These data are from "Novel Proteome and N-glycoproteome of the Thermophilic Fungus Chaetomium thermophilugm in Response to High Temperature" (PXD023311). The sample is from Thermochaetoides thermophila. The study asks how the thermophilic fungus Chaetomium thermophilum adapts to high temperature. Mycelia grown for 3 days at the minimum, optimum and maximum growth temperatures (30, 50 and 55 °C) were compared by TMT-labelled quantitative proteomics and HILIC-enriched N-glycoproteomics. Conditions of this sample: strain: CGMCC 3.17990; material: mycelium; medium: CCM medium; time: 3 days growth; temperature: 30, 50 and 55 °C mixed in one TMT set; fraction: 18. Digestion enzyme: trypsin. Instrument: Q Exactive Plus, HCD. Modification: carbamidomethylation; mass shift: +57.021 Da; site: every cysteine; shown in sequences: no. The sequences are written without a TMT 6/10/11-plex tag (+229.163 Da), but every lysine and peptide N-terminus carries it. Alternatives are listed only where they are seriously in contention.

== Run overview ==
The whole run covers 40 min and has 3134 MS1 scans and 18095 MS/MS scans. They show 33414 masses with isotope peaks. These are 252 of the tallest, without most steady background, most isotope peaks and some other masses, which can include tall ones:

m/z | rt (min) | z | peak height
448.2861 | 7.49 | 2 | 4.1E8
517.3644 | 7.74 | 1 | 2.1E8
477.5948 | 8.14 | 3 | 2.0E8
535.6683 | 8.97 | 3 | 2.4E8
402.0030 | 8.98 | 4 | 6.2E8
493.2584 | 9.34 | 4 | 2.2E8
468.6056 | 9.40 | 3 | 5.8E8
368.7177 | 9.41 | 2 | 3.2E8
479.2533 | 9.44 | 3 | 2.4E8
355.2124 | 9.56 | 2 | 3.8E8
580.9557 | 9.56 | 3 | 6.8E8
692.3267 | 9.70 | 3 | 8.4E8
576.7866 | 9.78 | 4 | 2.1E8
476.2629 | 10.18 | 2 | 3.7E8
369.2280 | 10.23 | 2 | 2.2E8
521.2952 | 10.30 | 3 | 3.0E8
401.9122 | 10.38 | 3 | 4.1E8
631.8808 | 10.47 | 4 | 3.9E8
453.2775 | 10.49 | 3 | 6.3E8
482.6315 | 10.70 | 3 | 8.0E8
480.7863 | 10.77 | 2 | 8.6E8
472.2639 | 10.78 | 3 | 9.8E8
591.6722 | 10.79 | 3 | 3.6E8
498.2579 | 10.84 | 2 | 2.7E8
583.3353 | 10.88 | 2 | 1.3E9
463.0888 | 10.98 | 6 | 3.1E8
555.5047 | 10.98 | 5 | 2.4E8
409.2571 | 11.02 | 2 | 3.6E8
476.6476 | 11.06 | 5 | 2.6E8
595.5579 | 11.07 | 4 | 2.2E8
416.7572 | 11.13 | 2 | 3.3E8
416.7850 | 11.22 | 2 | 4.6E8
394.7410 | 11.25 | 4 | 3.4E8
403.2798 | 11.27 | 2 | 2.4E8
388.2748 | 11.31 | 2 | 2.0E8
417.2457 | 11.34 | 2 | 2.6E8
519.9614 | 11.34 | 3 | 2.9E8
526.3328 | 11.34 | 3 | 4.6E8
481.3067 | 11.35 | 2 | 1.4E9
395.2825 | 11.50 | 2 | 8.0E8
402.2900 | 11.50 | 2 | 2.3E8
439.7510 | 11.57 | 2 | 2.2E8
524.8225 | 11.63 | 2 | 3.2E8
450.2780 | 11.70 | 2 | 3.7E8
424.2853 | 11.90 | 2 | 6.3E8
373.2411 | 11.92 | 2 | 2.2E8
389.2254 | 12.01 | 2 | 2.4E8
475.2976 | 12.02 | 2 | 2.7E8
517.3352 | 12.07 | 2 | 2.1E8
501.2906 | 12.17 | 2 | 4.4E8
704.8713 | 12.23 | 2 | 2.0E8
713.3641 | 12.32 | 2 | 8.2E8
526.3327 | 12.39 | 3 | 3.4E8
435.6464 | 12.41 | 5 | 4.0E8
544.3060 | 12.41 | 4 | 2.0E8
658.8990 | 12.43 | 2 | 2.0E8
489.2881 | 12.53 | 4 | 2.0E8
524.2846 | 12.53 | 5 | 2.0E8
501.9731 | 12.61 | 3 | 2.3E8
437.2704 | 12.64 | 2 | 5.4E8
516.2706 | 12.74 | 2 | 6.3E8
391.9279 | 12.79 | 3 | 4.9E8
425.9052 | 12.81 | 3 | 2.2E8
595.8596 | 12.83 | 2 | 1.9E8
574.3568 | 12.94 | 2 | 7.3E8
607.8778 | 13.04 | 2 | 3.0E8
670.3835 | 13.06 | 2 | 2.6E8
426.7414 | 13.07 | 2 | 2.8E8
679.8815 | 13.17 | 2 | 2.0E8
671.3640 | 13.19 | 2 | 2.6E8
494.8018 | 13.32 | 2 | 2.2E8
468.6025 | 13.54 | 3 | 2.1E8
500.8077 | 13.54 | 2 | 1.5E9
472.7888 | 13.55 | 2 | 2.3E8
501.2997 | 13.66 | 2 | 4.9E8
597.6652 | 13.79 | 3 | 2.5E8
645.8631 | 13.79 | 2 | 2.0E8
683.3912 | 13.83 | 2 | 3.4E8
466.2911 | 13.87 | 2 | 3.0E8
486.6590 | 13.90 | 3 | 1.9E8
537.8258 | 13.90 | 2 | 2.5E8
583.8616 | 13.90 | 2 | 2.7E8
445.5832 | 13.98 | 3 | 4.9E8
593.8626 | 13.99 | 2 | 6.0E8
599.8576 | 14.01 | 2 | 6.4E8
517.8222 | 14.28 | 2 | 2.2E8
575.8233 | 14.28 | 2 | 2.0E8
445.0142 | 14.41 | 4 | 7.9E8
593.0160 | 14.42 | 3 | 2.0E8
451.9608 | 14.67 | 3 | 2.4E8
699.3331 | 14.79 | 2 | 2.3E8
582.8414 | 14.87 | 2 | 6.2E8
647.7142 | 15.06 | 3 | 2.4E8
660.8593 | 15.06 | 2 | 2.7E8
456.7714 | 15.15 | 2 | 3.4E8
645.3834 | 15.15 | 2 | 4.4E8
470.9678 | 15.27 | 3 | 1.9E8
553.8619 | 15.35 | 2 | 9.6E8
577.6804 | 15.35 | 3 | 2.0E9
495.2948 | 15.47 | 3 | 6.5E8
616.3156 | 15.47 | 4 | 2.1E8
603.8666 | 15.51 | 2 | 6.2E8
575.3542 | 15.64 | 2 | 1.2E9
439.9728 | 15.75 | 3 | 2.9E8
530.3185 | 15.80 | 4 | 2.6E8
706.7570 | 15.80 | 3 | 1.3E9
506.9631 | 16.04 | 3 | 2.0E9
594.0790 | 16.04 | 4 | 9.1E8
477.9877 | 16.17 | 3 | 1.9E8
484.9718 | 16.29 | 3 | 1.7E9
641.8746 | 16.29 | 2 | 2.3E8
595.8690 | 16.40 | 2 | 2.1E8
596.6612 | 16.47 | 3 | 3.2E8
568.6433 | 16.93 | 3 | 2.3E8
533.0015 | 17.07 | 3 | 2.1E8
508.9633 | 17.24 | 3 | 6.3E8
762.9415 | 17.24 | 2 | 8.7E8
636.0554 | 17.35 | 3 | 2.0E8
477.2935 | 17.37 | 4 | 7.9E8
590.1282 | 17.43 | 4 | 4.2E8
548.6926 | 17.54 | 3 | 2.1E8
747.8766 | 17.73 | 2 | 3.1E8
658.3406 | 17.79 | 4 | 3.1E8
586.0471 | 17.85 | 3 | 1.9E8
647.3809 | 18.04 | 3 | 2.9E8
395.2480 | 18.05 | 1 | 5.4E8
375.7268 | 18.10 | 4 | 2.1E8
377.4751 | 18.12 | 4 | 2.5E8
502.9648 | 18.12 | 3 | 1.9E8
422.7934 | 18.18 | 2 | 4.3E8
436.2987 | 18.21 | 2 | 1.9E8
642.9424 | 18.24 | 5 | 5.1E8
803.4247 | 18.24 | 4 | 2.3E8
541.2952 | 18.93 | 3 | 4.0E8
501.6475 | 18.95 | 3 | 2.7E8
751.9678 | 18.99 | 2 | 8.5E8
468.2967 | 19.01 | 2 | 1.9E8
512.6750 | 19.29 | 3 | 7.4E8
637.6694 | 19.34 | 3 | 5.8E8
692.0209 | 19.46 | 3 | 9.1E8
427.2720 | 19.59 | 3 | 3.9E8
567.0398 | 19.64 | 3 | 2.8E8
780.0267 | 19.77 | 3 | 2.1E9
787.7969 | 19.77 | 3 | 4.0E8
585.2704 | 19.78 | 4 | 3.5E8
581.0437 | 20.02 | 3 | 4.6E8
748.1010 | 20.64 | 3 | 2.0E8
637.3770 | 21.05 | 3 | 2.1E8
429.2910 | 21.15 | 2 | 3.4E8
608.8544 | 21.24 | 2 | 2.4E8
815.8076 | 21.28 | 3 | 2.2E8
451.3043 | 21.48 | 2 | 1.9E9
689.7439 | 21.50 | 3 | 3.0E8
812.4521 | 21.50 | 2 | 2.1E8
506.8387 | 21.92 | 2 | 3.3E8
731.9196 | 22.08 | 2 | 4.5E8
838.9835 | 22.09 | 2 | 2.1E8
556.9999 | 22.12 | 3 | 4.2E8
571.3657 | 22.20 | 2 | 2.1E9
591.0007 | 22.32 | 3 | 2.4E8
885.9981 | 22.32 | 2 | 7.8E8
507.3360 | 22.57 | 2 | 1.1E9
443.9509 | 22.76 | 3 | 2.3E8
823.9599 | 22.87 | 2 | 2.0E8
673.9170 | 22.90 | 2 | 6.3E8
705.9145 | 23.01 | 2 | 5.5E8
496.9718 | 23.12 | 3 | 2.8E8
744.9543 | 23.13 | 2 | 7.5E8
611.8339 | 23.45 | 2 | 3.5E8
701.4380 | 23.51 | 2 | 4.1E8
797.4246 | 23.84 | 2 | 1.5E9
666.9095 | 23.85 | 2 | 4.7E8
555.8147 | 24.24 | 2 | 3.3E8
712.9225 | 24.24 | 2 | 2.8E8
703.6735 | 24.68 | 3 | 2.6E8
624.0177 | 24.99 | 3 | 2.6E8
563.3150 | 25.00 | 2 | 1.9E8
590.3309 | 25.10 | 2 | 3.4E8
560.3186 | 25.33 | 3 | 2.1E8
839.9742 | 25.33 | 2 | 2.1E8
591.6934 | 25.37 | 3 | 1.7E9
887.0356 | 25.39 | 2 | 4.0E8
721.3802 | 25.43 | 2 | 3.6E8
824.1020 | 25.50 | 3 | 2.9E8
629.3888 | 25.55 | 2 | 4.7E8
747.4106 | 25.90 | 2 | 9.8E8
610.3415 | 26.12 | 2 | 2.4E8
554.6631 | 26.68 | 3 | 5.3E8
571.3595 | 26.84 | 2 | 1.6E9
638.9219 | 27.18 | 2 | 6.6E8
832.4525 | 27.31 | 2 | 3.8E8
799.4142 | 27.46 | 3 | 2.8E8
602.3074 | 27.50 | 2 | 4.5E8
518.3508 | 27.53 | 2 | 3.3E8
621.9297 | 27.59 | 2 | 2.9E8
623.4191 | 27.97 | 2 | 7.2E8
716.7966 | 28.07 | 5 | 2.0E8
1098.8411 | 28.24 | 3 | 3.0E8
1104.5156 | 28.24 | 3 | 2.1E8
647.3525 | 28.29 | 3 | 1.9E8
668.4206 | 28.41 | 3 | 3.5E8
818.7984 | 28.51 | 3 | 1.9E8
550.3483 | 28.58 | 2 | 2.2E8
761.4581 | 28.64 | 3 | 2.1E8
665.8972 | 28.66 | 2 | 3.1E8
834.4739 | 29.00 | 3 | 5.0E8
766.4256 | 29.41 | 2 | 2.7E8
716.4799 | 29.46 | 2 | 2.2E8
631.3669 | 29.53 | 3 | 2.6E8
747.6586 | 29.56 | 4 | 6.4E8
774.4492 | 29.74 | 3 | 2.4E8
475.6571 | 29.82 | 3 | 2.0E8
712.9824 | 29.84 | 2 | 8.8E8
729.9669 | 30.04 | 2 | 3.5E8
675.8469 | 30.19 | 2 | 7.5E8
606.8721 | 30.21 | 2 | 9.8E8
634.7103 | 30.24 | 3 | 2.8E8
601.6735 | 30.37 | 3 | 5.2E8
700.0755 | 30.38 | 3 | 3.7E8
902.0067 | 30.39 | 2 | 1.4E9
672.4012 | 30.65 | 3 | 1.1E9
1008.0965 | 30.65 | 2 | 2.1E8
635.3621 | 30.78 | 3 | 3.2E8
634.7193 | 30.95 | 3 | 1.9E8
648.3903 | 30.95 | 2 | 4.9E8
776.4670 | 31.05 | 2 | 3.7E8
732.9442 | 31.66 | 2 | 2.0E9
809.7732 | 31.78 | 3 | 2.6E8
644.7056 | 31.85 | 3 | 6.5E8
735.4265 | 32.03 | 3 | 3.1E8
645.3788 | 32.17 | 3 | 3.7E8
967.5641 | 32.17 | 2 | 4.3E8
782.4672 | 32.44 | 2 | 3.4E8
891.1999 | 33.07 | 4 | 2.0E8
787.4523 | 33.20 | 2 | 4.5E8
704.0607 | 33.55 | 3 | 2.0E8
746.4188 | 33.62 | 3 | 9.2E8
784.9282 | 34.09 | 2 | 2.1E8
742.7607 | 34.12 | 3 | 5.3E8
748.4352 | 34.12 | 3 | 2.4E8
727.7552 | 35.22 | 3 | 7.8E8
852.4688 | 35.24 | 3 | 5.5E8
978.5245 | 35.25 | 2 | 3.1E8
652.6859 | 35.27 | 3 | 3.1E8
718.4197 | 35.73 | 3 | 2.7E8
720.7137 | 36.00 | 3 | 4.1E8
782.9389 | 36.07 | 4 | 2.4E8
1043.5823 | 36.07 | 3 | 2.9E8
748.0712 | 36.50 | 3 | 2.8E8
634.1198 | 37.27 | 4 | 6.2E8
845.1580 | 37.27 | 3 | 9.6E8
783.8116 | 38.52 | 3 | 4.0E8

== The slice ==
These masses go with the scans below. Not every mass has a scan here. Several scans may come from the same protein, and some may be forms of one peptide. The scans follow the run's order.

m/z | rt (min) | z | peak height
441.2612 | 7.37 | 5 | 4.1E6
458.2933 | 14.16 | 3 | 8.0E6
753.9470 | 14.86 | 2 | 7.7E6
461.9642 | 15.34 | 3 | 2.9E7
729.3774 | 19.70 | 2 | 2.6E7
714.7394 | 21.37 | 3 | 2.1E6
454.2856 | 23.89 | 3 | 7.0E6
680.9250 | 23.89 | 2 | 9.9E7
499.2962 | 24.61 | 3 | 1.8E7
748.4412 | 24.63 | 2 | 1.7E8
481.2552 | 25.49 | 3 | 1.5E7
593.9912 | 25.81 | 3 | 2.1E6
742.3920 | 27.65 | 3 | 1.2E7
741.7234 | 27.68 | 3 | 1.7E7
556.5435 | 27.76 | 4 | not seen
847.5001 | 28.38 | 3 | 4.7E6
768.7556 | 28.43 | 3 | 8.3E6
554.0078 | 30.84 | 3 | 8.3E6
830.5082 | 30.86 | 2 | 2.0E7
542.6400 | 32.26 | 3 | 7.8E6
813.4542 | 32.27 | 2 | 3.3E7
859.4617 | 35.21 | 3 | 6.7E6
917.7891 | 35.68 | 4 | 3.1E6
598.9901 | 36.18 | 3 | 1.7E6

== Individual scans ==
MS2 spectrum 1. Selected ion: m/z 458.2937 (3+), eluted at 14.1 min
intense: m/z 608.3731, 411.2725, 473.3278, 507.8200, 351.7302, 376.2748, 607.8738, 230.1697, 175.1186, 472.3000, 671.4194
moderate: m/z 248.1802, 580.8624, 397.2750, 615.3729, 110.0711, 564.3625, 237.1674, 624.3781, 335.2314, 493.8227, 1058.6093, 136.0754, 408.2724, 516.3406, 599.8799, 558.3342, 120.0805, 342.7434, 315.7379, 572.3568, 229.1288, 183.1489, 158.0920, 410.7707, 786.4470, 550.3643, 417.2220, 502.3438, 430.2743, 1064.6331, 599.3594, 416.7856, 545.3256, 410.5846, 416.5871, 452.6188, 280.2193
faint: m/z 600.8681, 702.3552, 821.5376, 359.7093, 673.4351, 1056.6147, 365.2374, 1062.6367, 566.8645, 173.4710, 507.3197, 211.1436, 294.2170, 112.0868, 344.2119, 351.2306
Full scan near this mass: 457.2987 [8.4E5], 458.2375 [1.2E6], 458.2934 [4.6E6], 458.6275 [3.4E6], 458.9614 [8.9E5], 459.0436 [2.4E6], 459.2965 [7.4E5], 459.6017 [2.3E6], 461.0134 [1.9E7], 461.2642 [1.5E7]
Peaks accounted for:
ion	m/z
y1 +R	175.1186
y4 +AIA	430.2743
y5 +Q	558.3342
y6 +L	671.4194
y7 +D	786.4470
b1(2+) +K	294.2170
b2(2+) +D	351.7302
b3(2+) +L	408.2724
b4(2+) +Q	472.3000
b5(2+) +A	507.8200
b6(2+) +I	564.3625
b7(2+) +A	599.8799
y1-NH3	158.0920
y2-NH3	229.1288
precursor-NH3(3+)	452.6188
imm. R-NH3	112.0868
whole tag	230.1697
Proposed sequence: KDLQAIAR (confidence 99%)

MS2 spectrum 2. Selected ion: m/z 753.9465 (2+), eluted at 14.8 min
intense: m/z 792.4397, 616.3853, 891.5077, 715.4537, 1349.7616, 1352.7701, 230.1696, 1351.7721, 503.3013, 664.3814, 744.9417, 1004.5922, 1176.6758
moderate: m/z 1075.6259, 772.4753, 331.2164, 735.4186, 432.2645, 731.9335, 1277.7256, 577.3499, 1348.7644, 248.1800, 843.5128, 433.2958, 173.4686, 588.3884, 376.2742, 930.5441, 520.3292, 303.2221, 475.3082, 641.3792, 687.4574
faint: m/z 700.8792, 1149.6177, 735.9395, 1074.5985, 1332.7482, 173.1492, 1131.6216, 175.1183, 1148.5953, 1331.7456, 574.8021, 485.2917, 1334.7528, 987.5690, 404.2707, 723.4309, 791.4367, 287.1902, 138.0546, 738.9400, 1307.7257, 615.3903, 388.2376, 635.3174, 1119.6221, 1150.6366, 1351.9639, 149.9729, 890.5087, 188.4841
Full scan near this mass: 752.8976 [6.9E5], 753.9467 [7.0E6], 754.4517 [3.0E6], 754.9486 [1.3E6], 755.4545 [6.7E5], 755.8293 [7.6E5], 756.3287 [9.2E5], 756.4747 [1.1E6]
Peaks accounted for:
ion	m/z
y1 +K	376.2742
y2 +G	433.2958
y3 +S	520.3292
y4 +G	577.3499
y5 +S	664.3814
y6 +A	735.4186
y7 +G	792.4397
y8 +V	891.5077
y9 +L	1004.5922
y10 +A	1075.6259
y11 +T	1176.6758
b1 +T	331.2164
b2 +T	432.2645
b3 +A	503.3013
b4 +L	616.3853
b5 +V	715.4537
b6 +G	772.4753
b7 +A	843.5128
b8 +S	930.5441
b9 +G	987.5690
b10 +S	1074.5985
b11 +G	1131.6216
b3-H2O	485.2917
a1	303.2221
a2	404.2707
a3	475.3082
a4	588.3884
a5	687.4574
precursor-H2O(2+)	744.9417
whole tag	230.1696
Proposed sequence: TTALVGASGSGK (confidence 99%)

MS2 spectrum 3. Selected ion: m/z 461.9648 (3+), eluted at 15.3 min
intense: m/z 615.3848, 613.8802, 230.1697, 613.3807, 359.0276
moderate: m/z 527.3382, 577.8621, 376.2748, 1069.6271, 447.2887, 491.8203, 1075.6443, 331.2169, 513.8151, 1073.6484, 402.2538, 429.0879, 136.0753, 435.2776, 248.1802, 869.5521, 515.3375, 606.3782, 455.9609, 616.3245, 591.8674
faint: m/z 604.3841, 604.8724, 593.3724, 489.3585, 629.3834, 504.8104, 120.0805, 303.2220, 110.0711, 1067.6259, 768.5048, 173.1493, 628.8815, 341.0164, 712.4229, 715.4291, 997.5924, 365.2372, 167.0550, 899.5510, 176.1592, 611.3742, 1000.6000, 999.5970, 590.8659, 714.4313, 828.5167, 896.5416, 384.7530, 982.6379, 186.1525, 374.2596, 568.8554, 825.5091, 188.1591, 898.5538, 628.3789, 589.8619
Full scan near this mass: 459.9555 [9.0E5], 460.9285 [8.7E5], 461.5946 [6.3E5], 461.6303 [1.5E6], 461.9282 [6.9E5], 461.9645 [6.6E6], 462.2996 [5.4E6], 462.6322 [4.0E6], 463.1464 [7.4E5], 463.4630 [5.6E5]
Peaks accounted for:
ion	m/z
y1 +K	376.2748
y2 +L	489.3585
y5 +RSH	869.5521
y5(2+)	435.2776
y6 +I	982.6379
y6(2+)	491.8203
b2 +AT	402.2538
b3 +I	515.3375
b7(2+)	504.8104
a2	374.2596
precursor-H2O(3+)	455.9609
imm. H	110.0711
whole tag	230.1697
Proposed sequence: ATIRSHLK (confidence 30%)

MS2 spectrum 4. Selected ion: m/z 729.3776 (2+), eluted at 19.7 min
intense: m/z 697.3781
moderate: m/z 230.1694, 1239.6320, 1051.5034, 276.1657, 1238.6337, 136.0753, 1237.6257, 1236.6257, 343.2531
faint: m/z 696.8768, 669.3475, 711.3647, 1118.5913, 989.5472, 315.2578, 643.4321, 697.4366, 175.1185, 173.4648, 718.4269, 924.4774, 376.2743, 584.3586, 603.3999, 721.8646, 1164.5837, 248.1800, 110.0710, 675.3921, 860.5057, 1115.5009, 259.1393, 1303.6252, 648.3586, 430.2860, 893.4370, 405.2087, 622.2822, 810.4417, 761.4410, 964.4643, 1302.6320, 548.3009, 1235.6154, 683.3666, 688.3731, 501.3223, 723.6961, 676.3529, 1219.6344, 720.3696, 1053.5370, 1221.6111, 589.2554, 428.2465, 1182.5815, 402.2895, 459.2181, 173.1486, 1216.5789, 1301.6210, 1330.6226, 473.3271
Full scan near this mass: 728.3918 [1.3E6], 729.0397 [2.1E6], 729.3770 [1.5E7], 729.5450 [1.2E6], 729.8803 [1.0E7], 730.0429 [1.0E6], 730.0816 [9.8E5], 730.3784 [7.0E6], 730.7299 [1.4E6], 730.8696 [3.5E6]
Peaks accounted for:
ion	m/z
y1 +R	175.1185
y2 +T	276.1657
y3 +E	405.2087
y9	1115.5009
b1 +I	343.2531
b2 +S	430.2860
b3 +A	501.3223
b4 +M(ox)	648.3586
b5 +I	761.4410
b7 +YE	1053.5370
b8 +E	1182.5815
y2-NH3	259.1393
y7-CH4SO	893.4370
y8-CH4SO	964.4643
y9-CH4SO	1051.5034
b4-CH4SO	584.3586
b6-CH4SO	860.5057
b7-CH4SO	989.5472
b8-CH4SO	1118.5913
b8-H2O	1164.5837
b9-CH4SO	1219.6344
a1	315.2578
a2	402.2895
a3	473.3271
precursor-CH4SO(2+)	697.3781
precursor-H2O(2+)	720.3696
imm. Y	136.0753
whole tag	230.1694
Proposed sequence: ISAM(ox)IYEETR (confidence 99%)

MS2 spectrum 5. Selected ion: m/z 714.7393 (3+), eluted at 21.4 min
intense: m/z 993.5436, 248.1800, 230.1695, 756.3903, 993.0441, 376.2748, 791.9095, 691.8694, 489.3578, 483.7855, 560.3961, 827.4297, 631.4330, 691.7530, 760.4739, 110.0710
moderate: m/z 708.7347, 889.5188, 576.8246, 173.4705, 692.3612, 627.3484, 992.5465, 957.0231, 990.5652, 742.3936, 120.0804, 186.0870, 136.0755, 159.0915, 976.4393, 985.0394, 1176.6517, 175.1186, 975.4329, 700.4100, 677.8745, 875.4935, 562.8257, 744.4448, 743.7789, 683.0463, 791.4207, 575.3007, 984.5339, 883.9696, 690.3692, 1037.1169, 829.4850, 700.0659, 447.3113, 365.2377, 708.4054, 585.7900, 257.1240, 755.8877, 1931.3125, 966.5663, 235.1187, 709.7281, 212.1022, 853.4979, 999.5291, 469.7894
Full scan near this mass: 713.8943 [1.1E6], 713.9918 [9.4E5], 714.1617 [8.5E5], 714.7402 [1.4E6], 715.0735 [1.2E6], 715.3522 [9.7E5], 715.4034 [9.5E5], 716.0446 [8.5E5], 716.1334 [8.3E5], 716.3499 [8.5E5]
Peaks accounted for:
ion	m/z
y1 +K	376.2748
y2 +L	489.3578
y3 +A	560.3961
y4 +A	631.4330
y5 +E	760.4739
y6 +E	889.5188
y7 +T	990.5652
y8 +W	1176.6517
y11(2+) +KSE	875.4935
b4	966.5663
b4(2+)	483.7855
b5(2+) +W	576.8246
b6(2+) +T	627.3484
b7(2+) +E	691.8694
b8(2+) +E	756.3903
b9(2+) +A	791.9095
b10(2+) +A	827.4297
b11(2+) +L	883.9696
a1	365.2377
precursor-H2O(3+)	708.7347
imm. Y	136.0755
imm. W	159.0915
whole tag	230.1695
Proposed sequence: YKSEWTEEAALK (confidence 99%)

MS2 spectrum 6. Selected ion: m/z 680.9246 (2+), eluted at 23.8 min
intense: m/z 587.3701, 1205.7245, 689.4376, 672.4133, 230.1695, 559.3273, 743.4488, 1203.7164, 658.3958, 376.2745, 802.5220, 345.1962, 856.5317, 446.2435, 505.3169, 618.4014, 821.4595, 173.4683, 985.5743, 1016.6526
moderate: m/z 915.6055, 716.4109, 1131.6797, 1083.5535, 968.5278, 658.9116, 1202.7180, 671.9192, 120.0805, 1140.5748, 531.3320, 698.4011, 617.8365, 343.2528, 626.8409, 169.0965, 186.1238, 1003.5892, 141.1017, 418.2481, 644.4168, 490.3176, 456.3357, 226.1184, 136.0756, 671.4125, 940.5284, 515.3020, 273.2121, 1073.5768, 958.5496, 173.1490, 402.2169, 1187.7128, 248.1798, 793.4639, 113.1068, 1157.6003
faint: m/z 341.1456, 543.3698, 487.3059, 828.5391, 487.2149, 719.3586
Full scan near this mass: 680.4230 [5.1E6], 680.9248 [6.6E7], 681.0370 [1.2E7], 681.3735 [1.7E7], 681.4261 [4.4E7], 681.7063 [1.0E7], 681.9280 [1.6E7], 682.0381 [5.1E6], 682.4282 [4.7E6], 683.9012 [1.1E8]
Peaks accounted for:
ion	m/z
y1 +K	376.2745
y2 +E	505.3169
y3 +I	618.4014
y4 +A	689.4376
y5 +I	802.5220
y6 +L	915.6055
y7 +T	1016.6526
b1 +D	345.1962
b2 +T	446.2435
b3 +L	559.3273
b4 +I	672.4133
b5 +A	743.4488
b6 +I	856.5317
b7 +E	985.5743
y2-H2O	487.3059
a2	418.2481
a3	531.3320
a4	644.4168
a6	828.5391
precursor-H2O(2+)	671.9192
whole tag	230.1695
Proposed sequence: DTLIAIEK (confidence 99%)

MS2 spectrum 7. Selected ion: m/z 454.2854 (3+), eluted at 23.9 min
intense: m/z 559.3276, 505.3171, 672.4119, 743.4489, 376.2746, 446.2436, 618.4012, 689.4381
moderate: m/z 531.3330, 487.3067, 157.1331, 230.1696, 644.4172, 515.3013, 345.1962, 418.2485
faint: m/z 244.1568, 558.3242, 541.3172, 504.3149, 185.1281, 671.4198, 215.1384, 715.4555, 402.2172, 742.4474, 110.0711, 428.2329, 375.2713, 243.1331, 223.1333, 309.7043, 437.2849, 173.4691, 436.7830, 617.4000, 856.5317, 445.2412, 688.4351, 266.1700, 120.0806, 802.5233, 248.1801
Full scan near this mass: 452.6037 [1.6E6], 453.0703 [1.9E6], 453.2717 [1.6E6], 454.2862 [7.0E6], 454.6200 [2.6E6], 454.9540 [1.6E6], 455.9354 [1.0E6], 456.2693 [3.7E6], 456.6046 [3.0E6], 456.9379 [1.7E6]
The same neutral mass as scan 6, in a different charge state and at about the same time. Recurring here: scan 6's b4, b5, b6, y1, y2, y3, y4 and y5.
Peaks accounted for:
ion	m/z
y1 +K	376.2746
y2 +E	505.3171
y3 +I	618.4012
y3(2+)	309.7043
y4 +A	689.4381
y5 +I	802.5233
b1 +D	345.1962
b2 +T	446.2436
b3 +L	559.3276
b4 +I	672.4119
b5 +A	743.4489
b6 +I	856.5317
y2-H2O	487.3067
y2-H2O(2+)	244.1568
b2-H2O	428.2329
b3-H2O	541.3172
a2	418.2485
a3	531.3330
a4	644.4172
a5	715.4555
internal IA-CO	157.1331
internal IA	185.1281
internal TL	215.1384
internal IE	243.1331
whole tag	230.1696
Proposed sequence: DTLIAIEK (confidence 99%)

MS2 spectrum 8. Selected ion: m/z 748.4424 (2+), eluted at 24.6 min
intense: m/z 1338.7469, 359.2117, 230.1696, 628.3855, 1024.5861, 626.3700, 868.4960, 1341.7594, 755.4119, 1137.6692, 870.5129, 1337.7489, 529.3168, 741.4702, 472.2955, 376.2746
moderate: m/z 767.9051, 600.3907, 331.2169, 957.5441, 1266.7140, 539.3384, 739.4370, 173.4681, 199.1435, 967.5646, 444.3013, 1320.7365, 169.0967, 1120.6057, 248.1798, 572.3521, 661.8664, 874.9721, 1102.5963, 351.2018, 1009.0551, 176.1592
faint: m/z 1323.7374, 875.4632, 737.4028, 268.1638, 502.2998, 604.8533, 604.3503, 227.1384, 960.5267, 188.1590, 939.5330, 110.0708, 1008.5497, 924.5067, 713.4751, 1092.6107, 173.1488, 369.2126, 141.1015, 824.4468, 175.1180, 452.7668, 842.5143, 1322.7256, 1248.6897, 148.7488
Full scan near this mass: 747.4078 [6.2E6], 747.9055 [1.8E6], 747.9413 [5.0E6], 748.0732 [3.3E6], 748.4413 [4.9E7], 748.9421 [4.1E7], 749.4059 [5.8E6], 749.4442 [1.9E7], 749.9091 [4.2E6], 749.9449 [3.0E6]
Peaks accounted for:
ion	m/z
y1 +K	376.2746
y2 +Y	539.3384
y3 +S	626.3700
y4 +E	755.4119
y5 +I	868.4960
y6 +V	967.5646
y7 +G	1024.5861
y8 +L	1137.6692
b1 +E	359.2117
b2 +L	472.2955
b3 +G	529.3168
b4 +V	628.3855
b5 +I	741.4702
b6 +E	870.5129
b7 +S	957.5441
b8 +Y	1120.6057
y4-H2O	737.4028
b7-H2O	939.5330
b8-H2O	1102.5963
a1	331.2169
a2	444.3013
a4	600.3907
a5	713.4751
a6	842.5143
a8	1092.6107
precursor-H2O(2+)	739.4370
whole tag	230.1696
Proposed sequence: ELGVIESYK (confidence 99%)

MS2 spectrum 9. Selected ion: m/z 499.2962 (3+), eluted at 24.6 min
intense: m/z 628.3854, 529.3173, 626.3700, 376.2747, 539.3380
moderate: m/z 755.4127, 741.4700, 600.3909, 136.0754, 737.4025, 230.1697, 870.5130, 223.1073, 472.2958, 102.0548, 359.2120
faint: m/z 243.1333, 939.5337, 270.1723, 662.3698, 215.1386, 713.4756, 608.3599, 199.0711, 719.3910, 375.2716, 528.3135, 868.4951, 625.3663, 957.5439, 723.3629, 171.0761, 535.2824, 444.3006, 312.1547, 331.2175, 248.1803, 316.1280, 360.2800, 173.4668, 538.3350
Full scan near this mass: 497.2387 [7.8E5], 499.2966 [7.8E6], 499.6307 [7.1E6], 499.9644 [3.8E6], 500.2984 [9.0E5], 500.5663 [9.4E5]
The same neutral mass as scan 8, at another charge and at about the same time. The peaks in common include scan 8's b5, b6, b7, y1, y2, y3, y4 and y5.
Peaks accounted for:
ion	m/z
y1 +K	376.2747
y2 +Y	539.3380
y2(2+)	270.1723
y3 +S	626.3700
y4 +E	755.4127
y5 +I	868.4951
b1 +E	359.2120
b2 +L	472.2958
b3 +G	529.3173
b4 +V	628.3854
b5 +I	741.4700
b6 +E	870.5130
b7 +S	957.5439
y3-H2O	608.3599
y4-H2O	737.4025
b7-H2O	939.5337
a1	331.2175
a2	444.3006
a4	600.3909
a5	713.4756
internal IE-CO	215.1386
internal IE	243.1333
imm. E	102.0548
imm. Y	136.0754
whole tag	230.1697
Proposed sequence: ELGVIESYK (confidence 99%)

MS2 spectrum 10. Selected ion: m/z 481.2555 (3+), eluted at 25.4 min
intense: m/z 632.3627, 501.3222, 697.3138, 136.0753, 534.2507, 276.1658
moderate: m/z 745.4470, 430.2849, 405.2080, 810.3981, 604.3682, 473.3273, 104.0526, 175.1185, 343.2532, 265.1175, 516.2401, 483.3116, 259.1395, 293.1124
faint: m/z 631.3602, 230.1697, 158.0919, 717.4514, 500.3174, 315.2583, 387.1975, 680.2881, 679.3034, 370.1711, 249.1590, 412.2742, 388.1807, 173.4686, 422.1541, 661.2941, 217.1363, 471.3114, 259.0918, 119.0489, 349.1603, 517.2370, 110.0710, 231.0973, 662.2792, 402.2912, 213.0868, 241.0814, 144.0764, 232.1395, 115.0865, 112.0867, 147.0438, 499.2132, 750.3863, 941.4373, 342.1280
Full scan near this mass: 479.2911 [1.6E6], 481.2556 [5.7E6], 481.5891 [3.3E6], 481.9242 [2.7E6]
Relative to scan 4, the neutral mass is about 16.00 Da lighter. The peaks in common include scan 4's b1, b2, b3, y1, y2 and y3. Moved by the same mass: scan 4's b4 to 632.3627, b5 to 745.4470.
Peaks accounted for:
ion	m/z
y1 +R	175.1185
y2 +T	276.1658
y3 +E	405.2080
y4 +E	534.2507
y5 +Y	697.3138
y5(2+)	349.1603
y6 +I	810.3981
y7 +M	941.4373
b1 +I	343.2532
b2 +S	430.2849
b3 +A	501.3222
b4 +M	632.3627
b5 +I	745.4470
y1-NH3	158.0919
y2-NH3	259.1395
y3-H2O	387.1975
y3-NH3	388.1807
y4-H2O	516.2401
y5-H2O	679.3034
y5-NH3	680.2881
b2-H2O	412.2742
b3-H2O	483.3116
a1	315.2583
a2	402.2912
a3	473.3273
a4	604.3682
a5	717.4514
internal ET-H2O	213.0868
internal ET	231.0973
internal EE-H2O	241.0814
internal EE	259.0918
internal YE-CO	265.1175
internal YE	293.1124
internal YEE	422.1541
imm. M	104.0526
imm. R-NH3	112.0867
imm. Y	136.0753
whole tag	230.1697
Proposed sequence: ISAMIYEETR (confidence 99%)

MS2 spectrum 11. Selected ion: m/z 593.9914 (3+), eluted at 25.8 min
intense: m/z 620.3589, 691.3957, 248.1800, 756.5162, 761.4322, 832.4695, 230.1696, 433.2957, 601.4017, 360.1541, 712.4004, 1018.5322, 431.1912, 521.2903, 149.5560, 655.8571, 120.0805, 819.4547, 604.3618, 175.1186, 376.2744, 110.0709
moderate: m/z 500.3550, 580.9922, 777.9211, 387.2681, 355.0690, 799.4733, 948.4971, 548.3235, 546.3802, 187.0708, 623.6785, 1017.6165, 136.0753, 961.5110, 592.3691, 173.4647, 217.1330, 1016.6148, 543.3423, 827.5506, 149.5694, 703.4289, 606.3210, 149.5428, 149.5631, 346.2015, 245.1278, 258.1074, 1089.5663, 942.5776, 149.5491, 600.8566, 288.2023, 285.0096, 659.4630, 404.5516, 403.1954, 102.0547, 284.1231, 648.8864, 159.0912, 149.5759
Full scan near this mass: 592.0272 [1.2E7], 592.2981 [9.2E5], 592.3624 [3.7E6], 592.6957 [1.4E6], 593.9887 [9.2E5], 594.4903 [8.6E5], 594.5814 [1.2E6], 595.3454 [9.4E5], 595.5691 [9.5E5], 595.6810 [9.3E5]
Peaks accounted for:
ion	m/z
y1 +R	175.1186
y2 +L	288.2023
y3 +V	387.2681
y4 +I	500.3550
y5 +T	601.4017
y6 +C	761.4322
y7 +A	832.4695
y8 +E	961.5110
y9 +G	1018.5322
y10 +A	1089.5663
b3 +FSG	521.2903
b4 +V	620.3589
b5 +A	691.3957
b7 +AG	819.4547
b8 +E	948.4971
internal AGE	258.1074
imm. E	102.0547
imm. F	120.0805
whole tag	230.1696
Proposed sequence: FSGVAAGEACTIVLR (confidence 99%)

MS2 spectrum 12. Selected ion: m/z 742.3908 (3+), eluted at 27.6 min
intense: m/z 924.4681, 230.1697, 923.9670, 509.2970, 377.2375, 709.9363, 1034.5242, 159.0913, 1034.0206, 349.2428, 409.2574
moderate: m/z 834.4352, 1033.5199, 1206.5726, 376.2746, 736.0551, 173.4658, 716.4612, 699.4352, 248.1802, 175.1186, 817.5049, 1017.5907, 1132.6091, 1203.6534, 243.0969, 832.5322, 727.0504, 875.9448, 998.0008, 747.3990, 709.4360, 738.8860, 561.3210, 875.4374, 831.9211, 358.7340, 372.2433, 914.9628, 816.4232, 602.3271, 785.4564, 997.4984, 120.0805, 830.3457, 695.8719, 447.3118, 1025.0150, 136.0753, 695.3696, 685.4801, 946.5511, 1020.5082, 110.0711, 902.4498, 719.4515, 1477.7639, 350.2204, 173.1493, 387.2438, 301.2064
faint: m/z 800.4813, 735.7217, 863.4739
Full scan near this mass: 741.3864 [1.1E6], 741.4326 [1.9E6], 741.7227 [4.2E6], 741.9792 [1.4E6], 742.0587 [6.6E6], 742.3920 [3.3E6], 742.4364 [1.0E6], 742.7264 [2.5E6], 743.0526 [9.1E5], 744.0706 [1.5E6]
Peaks accounted for:
ion	m/z
y1 +R	175.1186
y4 +PSK	716.4612
y4(2+)	358.7340
y5 +T	817.5049
y5(2+)	409.2574
y6 +E	946.5511
y7 +A	1017.5907
y7(2+)	509.2970
y8 +D	1132.6091
y9 +A	1203.6534
y9(2+)	602.3271
y10(2+) +W	695.3696
y11(2+) +S	738.8860
y12(2+) +W	831.9211
y13(2+) +S	875.4374
y14(2+) +P	923.9670
b1 +F	377.2375
b3 +PS	561.3210
b4 +W	747.3990
b5 +S	834.4352
b6 +W	1020.5082
b8 +AD	1206.5726
b14(2+)	1025.0150
y3-H2O(2+)	301.2064
y4-NH3	699.4352
y4-NH3(2+)	350.2204
y5-NH3	800.4813
y14-H2O(2+)	914.9628
b5-H2O	816.4232
a1	349.2428
precursor-H2O(3+)	735.7217
precursor-NH3(3+)	736.0551
imm. F	120.0805
imm. W	159.0913
whole tag	230.1697
y10(2+) 13C	695.8719
y13(2+) 13C	875.9448
y14(2+) 13C	924.4681
Proposed sequence: FPSWSWADAETPSKR picked at isotope +2 (confidence 99%)

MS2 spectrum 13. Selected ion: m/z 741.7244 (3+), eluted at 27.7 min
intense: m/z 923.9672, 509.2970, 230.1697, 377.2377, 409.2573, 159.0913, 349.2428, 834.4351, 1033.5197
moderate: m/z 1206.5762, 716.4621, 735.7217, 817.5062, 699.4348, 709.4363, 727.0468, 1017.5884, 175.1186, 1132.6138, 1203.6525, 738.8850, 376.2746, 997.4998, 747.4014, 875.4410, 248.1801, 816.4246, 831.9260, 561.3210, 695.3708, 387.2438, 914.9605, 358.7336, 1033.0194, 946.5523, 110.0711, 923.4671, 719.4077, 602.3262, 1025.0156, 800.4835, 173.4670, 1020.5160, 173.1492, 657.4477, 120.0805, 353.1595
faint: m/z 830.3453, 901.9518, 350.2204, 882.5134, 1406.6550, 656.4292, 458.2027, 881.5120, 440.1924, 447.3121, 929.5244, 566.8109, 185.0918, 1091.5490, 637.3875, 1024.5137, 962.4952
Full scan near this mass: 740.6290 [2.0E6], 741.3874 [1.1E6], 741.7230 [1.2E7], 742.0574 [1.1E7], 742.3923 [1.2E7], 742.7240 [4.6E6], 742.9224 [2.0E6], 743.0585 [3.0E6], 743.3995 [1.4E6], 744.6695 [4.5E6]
Peaks accounted for:
ion	m/z
y1 +R	175.1186
y4 +PSK	716.4621
y4(2+)	358.7336
y5 +T	817.5062
y5(2+)	409.2573
y6 +E	946.5523
y7 +A	1017.5884
y7(2+)	509.2970
y8 +D	1132.6138
y8(2+)	566.8109
y9 +A	1203.6525
y9(2+)	602.3262
y10(2+) +W	695.3708
y11(2+) +S	738.8850
y12(2+) +W	831.9260
y13(2+) +S	875.4410
y14(2+) +P	923.9672
b1 +F	377.2377
b3 +PS	561.3210
b4 +W	747.4014
b5 +S	834.4351
b6 +W	1020.5160
b7 +A	1091.5490
b8 +D	1206.5762
b10 +AE	1406.6550
y4-NH3	699.4348
y4-NH3(2+)	350.2204
y5-NH3	800.4835
y6-NH3	929.5244
y14-H2O(2+)	914.9605
b5-H2O	816.4246
a1	349.2428
a4	719.4077
precursor-H2O(3+)	735.7217
internal PS	185.0918
internal PSWS	458.2027
imm. F	120.0805
imm. W	159.0913
whole tag	230.1697
Proposed sequence: FPSWSWADAETPSKR (confidence 99%)

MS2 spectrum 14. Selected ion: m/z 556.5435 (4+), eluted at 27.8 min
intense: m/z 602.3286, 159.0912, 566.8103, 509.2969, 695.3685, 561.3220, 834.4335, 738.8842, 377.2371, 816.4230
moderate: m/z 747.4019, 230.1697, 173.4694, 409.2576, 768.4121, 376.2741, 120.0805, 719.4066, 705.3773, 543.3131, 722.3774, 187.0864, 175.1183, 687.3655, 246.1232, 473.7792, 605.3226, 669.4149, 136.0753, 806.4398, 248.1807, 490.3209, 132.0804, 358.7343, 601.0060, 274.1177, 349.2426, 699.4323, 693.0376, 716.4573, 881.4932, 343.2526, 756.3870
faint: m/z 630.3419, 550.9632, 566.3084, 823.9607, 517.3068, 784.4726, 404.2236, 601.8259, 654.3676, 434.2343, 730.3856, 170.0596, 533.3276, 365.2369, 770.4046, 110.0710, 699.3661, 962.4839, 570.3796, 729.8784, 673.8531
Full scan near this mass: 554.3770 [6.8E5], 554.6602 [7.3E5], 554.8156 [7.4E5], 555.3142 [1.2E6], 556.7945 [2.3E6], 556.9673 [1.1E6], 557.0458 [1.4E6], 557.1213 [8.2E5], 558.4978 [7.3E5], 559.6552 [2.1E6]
The same neutral mass as scan 13, at another charge and at about the same time. Shared peaks include that scan's y4, y4(2+), y5(2+), y7(2+), y8(2+), y9(2+), y10(2+) and y11(2+).
Peaks accounted for:
ion	m/z
y1 +R	175.1183
y4 +PSK	716.4573
y4(2+)	358.7343
y5(2+) +T	409.2576
y6(2+) +E	473.7792
y7(2+) +A	509.2969
y8(2+) +D	566.8103
y9(2+) +A	602.3286
y10(2+) +W	695.3685
y11(2+) +S	738.8842
b1 +F	377.2371
b3 +PS	561.3220
b4 +W	747.4019
b5 +S	834.4335
y4-NH3	699.4323
y11-H2O(2+)	729.8784
b3-H2O	543.3131
b5-H2O	816.4230
a1	349.2426
a3	533.3276
a4	719.4066
a5	806.4398
internal SW-CO	246.1232
internal SW	274.1177
imm. F	120.0805
imm. W	159.0912
whole tag	230.1697
y11-H2O(2+) 13C	730.3856
Proposed sequence: FPSWSWADAETPSKR (confidence 99%)

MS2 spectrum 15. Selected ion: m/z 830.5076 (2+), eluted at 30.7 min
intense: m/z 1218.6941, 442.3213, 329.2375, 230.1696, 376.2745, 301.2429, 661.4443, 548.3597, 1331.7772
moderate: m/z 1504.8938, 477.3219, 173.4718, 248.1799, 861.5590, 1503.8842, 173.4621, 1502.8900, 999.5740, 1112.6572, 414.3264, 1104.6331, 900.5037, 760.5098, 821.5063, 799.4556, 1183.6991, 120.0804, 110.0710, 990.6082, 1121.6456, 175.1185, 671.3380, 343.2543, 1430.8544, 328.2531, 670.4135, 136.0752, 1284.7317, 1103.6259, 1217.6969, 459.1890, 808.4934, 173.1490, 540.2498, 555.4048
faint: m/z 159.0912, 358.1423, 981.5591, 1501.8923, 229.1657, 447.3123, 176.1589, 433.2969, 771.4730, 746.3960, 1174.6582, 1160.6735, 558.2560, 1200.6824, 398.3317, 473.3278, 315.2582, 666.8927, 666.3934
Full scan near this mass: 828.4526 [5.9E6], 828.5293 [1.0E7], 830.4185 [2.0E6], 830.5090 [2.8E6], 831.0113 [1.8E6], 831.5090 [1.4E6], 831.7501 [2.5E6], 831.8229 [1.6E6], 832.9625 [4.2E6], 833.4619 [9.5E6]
Peaks accounted for:
ion	m/z
y1 +K	376.2745
y2 +T	477.3219
y3 +A	548.3597
y4 +L	661.4443
y5 +V	760.5098
y6 +T	861.5590
y7 +E	990.6082
y8 +M	1121.6456
y9 +P	1218.6941
y10 +L	1331.7772
y10(2+)	666.3934
b1 +V	329.2375
b2 +L	442.3213
b4 +PM	670.4135
b5 +E	799.4556
b6 +T	900.5037
b7 +V	999.5740
b8 +L	1112.6572
b9 +A	1183.6991
b10 +T	1284.7317
y8-H2O	1103.6259
y9-H2O	1200.6824
b7-H2O	981.5591
a1	301.2429
a2	414.3264
precursor-H2O(2+)	821.5063
internal PME	358.1423
internal PMET	459.1890
internal PMETV	558.2560
internal PMETVL	671.3380
whole tag	230.1696
y10(2+) 13C	666.8927
Proposed sequence: VLPMETVLATK (confidence 99%)

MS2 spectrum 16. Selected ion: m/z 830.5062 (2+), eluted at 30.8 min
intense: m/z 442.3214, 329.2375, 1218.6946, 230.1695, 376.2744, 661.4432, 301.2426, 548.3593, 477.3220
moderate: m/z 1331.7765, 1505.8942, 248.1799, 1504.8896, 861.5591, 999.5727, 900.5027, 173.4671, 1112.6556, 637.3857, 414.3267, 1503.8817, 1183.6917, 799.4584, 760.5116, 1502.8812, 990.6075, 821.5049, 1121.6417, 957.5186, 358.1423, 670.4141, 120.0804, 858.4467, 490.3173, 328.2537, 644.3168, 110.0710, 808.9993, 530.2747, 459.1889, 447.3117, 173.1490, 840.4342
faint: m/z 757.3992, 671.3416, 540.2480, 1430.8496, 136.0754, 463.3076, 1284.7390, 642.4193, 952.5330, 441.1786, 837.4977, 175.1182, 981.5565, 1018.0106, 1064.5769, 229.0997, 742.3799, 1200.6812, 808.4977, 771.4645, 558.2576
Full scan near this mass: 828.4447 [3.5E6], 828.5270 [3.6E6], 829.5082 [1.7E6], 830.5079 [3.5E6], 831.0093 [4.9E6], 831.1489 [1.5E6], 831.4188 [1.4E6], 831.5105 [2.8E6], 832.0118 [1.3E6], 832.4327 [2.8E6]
The same precursor as scan 15 and at about the same time. Shared peaks include that scan's y3, y4, y5, y6, y7, y8, y9 and y10.
Peaks accounted for:
ion	m/z
y1 +K	376.2744
y2 +T	477.3220
y3 +A	548.3593
y4 +L	661.4432
y5 +V	760.5116
y6 +T	861.5591
y7 +E	990.6075
y8 +M	1121.6417
y9 +P	1218.6946
y10 +L	1331.7765
b1 +V	329.2375
b2 +L	442.3214
b4 +PM	670.4141
b5 +E	799.4584
b6 +T	900.5027
b7 +V	999.5727
b8 +L	1112.6556
b9 +A	1183.6917
b10 +T	1284.7390
y9-H2O	1200.6812
b7-H2O	981.5565
a1	301.2426
a2	414.3267
a4	642.4193
a5	771.4645
precursor-H2O(2+)	821.5049
internal PM	229.0997
internal PME	358.1423
internal PMET	459.1889
internal PMETV	558.2576
internal PMETVL	671.3416
whole tag	230.1695
Proposed sequence: VLPMETVLATK (confidence 99%)

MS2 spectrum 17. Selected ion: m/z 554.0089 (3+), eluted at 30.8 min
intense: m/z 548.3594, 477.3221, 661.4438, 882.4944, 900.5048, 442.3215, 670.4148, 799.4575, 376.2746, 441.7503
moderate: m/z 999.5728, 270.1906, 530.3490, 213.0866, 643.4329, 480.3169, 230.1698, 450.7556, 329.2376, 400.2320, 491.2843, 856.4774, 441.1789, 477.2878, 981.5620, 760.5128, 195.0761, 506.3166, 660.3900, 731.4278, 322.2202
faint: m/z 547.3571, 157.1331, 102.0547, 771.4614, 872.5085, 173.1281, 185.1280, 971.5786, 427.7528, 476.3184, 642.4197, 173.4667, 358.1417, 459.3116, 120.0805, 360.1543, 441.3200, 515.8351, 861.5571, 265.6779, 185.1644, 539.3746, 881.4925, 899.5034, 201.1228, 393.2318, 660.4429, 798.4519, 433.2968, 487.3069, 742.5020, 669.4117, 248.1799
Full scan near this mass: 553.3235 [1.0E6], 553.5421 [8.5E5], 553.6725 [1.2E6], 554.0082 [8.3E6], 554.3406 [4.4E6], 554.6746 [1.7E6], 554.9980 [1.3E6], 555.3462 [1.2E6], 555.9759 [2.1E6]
The same neutral mass as scan 15, in a different charge state and at about the same time. Recurring here: that scan's b6, b7, y1, y2, y3, y4, y5 and y6.
Peaks accounted for:
ion	m/z
y1 +K	376.2746
y2 +T	477.3221
y3 +A	548.3594
y4 +L	661.4438
y5 +V	760.5128
y6 +T	861.5571
b1 +V	329.2376
b2 +L	442.3215
b3 +P	539.3746
b4 +M	670.4148
b5 +E	799.4575
b6 +T	900.5048
b7 +V	999.5728
y2-H2O	459.3116
y3-H2O	530.3490
y3-H2O(2+)	265.6779
y4-H2O	643.4329
y4-H2O(2+)	322.2202
y5-H2O	742.5020
b6-H2O	882.4944
b7-H2O	981.5620
a4	642.4197
a5	771.4614
a6	872.5085
a7	971.5786
internal LA-CO	157.1331
internal TV-CO	173.1281
internal LA	185.1280
internal TV	201.1228
internal PME	358.1417
imm. E	102.0547
whole tag	230.1698
Proposed sequence: VLPMETVLATK (confidence 99%)

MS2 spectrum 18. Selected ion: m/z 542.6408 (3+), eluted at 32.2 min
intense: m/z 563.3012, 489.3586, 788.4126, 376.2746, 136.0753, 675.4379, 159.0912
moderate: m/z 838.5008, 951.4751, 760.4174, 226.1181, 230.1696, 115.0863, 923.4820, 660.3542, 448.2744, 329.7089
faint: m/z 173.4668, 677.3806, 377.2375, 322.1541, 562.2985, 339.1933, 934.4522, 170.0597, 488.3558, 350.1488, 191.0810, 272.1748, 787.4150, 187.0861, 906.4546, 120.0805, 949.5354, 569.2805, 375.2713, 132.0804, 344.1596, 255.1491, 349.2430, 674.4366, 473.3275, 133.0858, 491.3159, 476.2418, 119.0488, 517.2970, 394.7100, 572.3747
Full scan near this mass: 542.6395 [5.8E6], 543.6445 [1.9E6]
Peaks accounted for:
ion	m/z
y1 +K	376.2746
y2 +L	489.3586
y3 +W	675.4379
y4 +Y	838.5008
b1 +F	377.2375
b2 +A	448.2744
b3 +D	563.3012
b4 +P	660.3542
b5 +Q	788.4126
b6 +Y	951.4751
y3-NH3(2+)	329.7089
y5-NH3	949.5354
b6-NH3	934.4522
a1	349.2430
a5	760.4174
a6	923.4820
internal PQ	226.1181
internal YW-CO	322.1541
internal YW	350.1488
imm. F	120.0805
imm. Y	136.0753
imm. W	159.0912
whole tag	230.1696
Proposed sequence: FADPQYWLK (confidence 99%)

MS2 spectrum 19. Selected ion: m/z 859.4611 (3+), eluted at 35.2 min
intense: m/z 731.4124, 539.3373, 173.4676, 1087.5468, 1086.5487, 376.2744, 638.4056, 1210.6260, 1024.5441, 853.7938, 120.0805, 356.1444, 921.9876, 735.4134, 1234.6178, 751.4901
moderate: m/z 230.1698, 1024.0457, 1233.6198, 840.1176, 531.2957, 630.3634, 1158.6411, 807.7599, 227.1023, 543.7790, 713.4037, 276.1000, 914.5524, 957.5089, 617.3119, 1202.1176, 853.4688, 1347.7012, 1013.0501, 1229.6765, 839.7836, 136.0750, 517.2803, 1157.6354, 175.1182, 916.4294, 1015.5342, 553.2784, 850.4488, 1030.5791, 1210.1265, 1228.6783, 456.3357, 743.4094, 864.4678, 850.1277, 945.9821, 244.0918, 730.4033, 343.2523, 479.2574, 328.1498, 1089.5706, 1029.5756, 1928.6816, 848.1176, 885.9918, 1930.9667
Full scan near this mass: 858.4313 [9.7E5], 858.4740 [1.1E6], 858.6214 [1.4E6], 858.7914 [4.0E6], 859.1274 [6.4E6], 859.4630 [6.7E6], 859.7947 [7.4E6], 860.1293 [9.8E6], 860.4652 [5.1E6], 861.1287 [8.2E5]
Peaks accounted for:
ion	m/z
y1 +K	376.2744
y2 +Y	539.3373
y3 +V	638.4056
y4 +L	751.4901
y5 +Y	914.5524
y6 +D	1029.5756
y8 +AG	1157.6354
y9 +A	1228.6783
b3 +TGE	517.2803
b4 +I	630.3634
b5 +T	731.4124
b7 +PE	957.5089
b8 +E	1086.5487
b9 +F	1233.6198
b5-H2O	713.4037
internal AGD	244.0918
internal TPE	328.1498
internal PEE	356.1444
imm. F	120.0805
imm. Y	136.0750
whole tag	230.1698
y6 13C	1030.5791
b8 13C	1087.5468
y8 13C	1158.6411
y9 13C	1229.6765
b9 13C	1234.6178
Proposed sequence: TGEITPEEFLAAGDYLVYK picked at isotope +2 (confidence 99%)

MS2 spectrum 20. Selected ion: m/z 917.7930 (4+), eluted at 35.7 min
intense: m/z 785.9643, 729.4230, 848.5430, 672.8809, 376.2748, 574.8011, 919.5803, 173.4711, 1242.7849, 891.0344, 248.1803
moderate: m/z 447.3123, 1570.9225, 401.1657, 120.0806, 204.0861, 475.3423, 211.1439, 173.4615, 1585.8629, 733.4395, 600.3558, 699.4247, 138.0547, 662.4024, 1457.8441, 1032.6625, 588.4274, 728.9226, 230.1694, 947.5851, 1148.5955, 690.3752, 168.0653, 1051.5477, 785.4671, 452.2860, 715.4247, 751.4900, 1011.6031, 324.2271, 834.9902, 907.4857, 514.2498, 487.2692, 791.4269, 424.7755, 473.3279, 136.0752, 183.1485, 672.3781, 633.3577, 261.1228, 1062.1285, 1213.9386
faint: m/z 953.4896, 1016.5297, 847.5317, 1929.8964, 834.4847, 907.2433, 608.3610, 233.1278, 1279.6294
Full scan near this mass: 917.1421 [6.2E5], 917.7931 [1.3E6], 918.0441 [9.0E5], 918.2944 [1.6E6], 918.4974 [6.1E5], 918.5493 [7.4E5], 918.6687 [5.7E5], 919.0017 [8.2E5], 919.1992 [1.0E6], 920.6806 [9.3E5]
Peaks accounted for:
ion	m/z
y1 +K	376.2748
y2 +V	475.3423
y3 +L	588.4274
y4 +Y	751.4900
y5 +P	848.5430
y5(2+)	424.7755
y6 +A	919.5803
y7 +I	1032.6625
b6(2+)	608.3610
b7(2+) +E	672.8809
b8 +I	1457.8441
b8(2+)	729.4230
b9 +I	1570.9225
b9(2+)	785.9643
b10(2+) +P	834.4847
b11(2+) +I	891.0344
b13(2+) +IQ	1011.6031
b14(2+) +T	1062.1285
internal IP-CO	183.1485
internal IP	211.1439
internal PY-CO	233.1278
internal PY	261.1228
internal IIP	324.2271
internal PTSD	401.1657
internal PIIQ	452.2860
internal PTSDL	514.2498
imm. Y	136.0752
whole tag	230.1694
b10(2+) 13C	834.9902
Proposed sequence: KEWAELEIIPIIQTPTSDLIAPYLVK (confidence 99%)

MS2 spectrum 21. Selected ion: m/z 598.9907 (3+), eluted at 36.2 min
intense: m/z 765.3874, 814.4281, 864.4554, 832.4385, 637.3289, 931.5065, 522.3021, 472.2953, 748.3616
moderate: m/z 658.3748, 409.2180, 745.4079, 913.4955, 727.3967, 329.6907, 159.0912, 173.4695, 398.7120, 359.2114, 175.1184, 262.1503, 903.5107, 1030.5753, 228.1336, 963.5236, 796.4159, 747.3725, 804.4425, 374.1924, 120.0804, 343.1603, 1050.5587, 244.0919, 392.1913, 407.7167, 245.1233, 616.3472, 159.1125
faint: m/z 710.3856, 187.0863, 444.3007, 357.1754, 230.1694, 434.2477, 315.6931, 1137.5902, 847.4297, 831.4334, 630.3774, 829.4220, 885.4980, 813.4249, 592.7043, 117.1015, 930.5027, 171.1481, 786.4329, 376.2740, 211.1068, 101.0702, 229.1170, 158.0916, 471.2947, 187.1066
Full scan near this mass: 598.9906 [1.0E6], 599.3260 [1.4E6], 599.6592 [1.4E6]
Peaks accounted for:
ion	m/z
y1 +R	175.1184
y2 +S	262.1503
y3 +F	409.2180
y4 +I	522.3021
y5 +D	637.3289
y6 +Q	765.3874
y7 +V	864.4554
y8 +V	963.5236
y9 +S	1050.5587
y10 +S	1137.5902
b1 +E	359.2114
b2 +I	472.2953
b3 +W	658.3748
b4 +S	745.4079
b5 +S	832.4385
b6 +V	931.5065
b7 +V	1030.5753
y1-NH3	158.0916
y2-NH3	245.1233
y3-NH3	392.1913
y6-H2O	747.3725
y6-NH3	748.3616
y6-H2O(2+)	374.1924
y7-NH3	847.4297
b4-H2O	727.3967
b5-H2O	814.4281
b6-H2O	913.4955
a2	444.3007
a3	630.3774
a5	804.4425
a6	903.5107
internal SV-CO	159.1125
internal SV	187.1066
internal VQ	228.1336
internal DI	229.1170
internal QD	244.0919
internal VQD	343.1603
internal QDI	357.1754
imm. Q	101.0702
imm. F	120.0804
imm. W	159.0912
whole tag	230.1694
Proposed sequence: EIWSSVVQDIFSR (confidence 99%)

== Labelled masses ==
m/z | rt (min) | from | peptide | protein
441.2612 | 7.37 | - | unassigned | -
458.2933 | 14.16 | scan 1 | KDLQAIAR | T-complex protein 1 subunit beta (G0RXS5)
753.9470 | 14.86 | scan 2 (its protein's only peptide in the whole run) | TTALVGASGSGK | Mating factor A secretion protein STE6-like protein (G0S617) (rests on one peptide)
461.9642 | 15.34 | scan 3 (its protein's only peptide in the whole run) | ATIRSHLK (only a guess) | Uncharacterized protein (G0SGD8), if the peptide is right (rests on one peptide)
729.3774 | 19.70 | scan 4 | ISAM(ox)IYEETR | Histone H4 (G0RZH6)
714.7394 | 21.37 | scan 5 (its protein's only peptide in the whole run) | YKSEWTEEAALK | Uncharacterized protein (G0SBP4) (rests on one peptide)
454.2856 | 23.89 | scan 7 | DTLIAIEK | leucine--tRNA ligase (G0S1Z5)
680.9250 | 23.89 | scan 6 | DTLIAIEK | leucine--tRNA ligase (G0S1Z5)
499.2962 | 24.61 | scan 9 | ELGVIESYK | T-complex protein 1 subunit beta (G0RXS5)
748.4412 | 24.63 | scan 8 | ELGVIESYK | T-complex protein 1 subunit beta (G0RXS5)
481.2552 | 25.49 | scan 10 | ISAMIYEETR | Histone H4 (G0RZH6)
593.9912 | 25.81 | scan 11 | FSGVAAGEACTIVLR | T-complex protein 1 subunit beta (G0RXS5)
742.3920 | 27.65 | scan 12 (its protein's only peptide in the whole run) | FPSWSWADAETPSKR picked at isotope +2 | Autophagy-related protein 3 (G0S107) (rests on one peptide)
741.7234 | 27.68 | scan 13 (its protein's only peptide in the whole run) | FPSWSWADAETPSKR | Autophagy-related protein 3 (G0S107) (rests on one peptide)
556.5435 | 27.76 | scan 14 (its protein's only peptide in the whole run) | FPSWSWADAETPSKR | Autophagy-related protein 3 (G0S107) (rests on one peptide)
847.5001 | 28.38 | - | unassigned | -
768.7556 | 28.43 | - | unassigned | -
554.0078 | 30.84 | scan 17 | VLPMETVLATK | leucine--tRNA ligase (G0S1Z5)
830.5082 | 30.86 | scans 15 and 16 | VLPMETVLATK | leucine--tRNA ligase (G0S1Z5)
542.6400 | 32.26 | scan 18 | FADPQYWLK | leucine--tRNA ligase (G0S1Z5)
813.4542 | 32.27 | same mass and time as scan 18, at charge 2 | FADPQYWLK | leucine--tRNA ligase (G0S1Z5)
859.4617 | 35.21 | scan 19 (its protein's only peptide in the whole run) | TGEITPEEFLAAGDYLVYK picked at isotope +2 | Autophagy-related protein 3 (G0S107) (rests on one peptide)
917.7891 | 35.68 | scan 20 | KEWAELEIIPIIQTPTSDLIAPYLVK | leucine--tRNA ligase (G0S1Z5)
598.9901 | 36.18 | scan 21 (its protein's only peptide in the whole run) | EIWSSVVQDIFSR | A-kinase anchor protein 7-like phosphoesterase domain-containing protein (G0S1I4) (rests on one peptide)

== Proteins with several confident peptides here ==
- Scans 1, 8, 9 and 11: 3 peptides of T-complex protein 1 subunit beta (CTHT_0000220, G0RXS5, Chaetomium thermophilum). These scans cover residues 154-161, 359-373 and 489-497 of its 530 residues.
- Scans 6, 7, 15, 16, 17, 18 and 20: 4 peptides of leucine--tRNA ligase (CTHT_0015400, G0S1Z5, Chaetomium thermophilum). These scans cover residues 28-35, 205-213, 410-420 and 453-478 of its 1121 residues.
- Scans 12, 13, 14 and 19: 2 peptides of Autophagy-related protein 3 (CTHT_0011910, G0S107, Chaetomium thermophilum). These scans cover residues 27-60 of its 339 residues.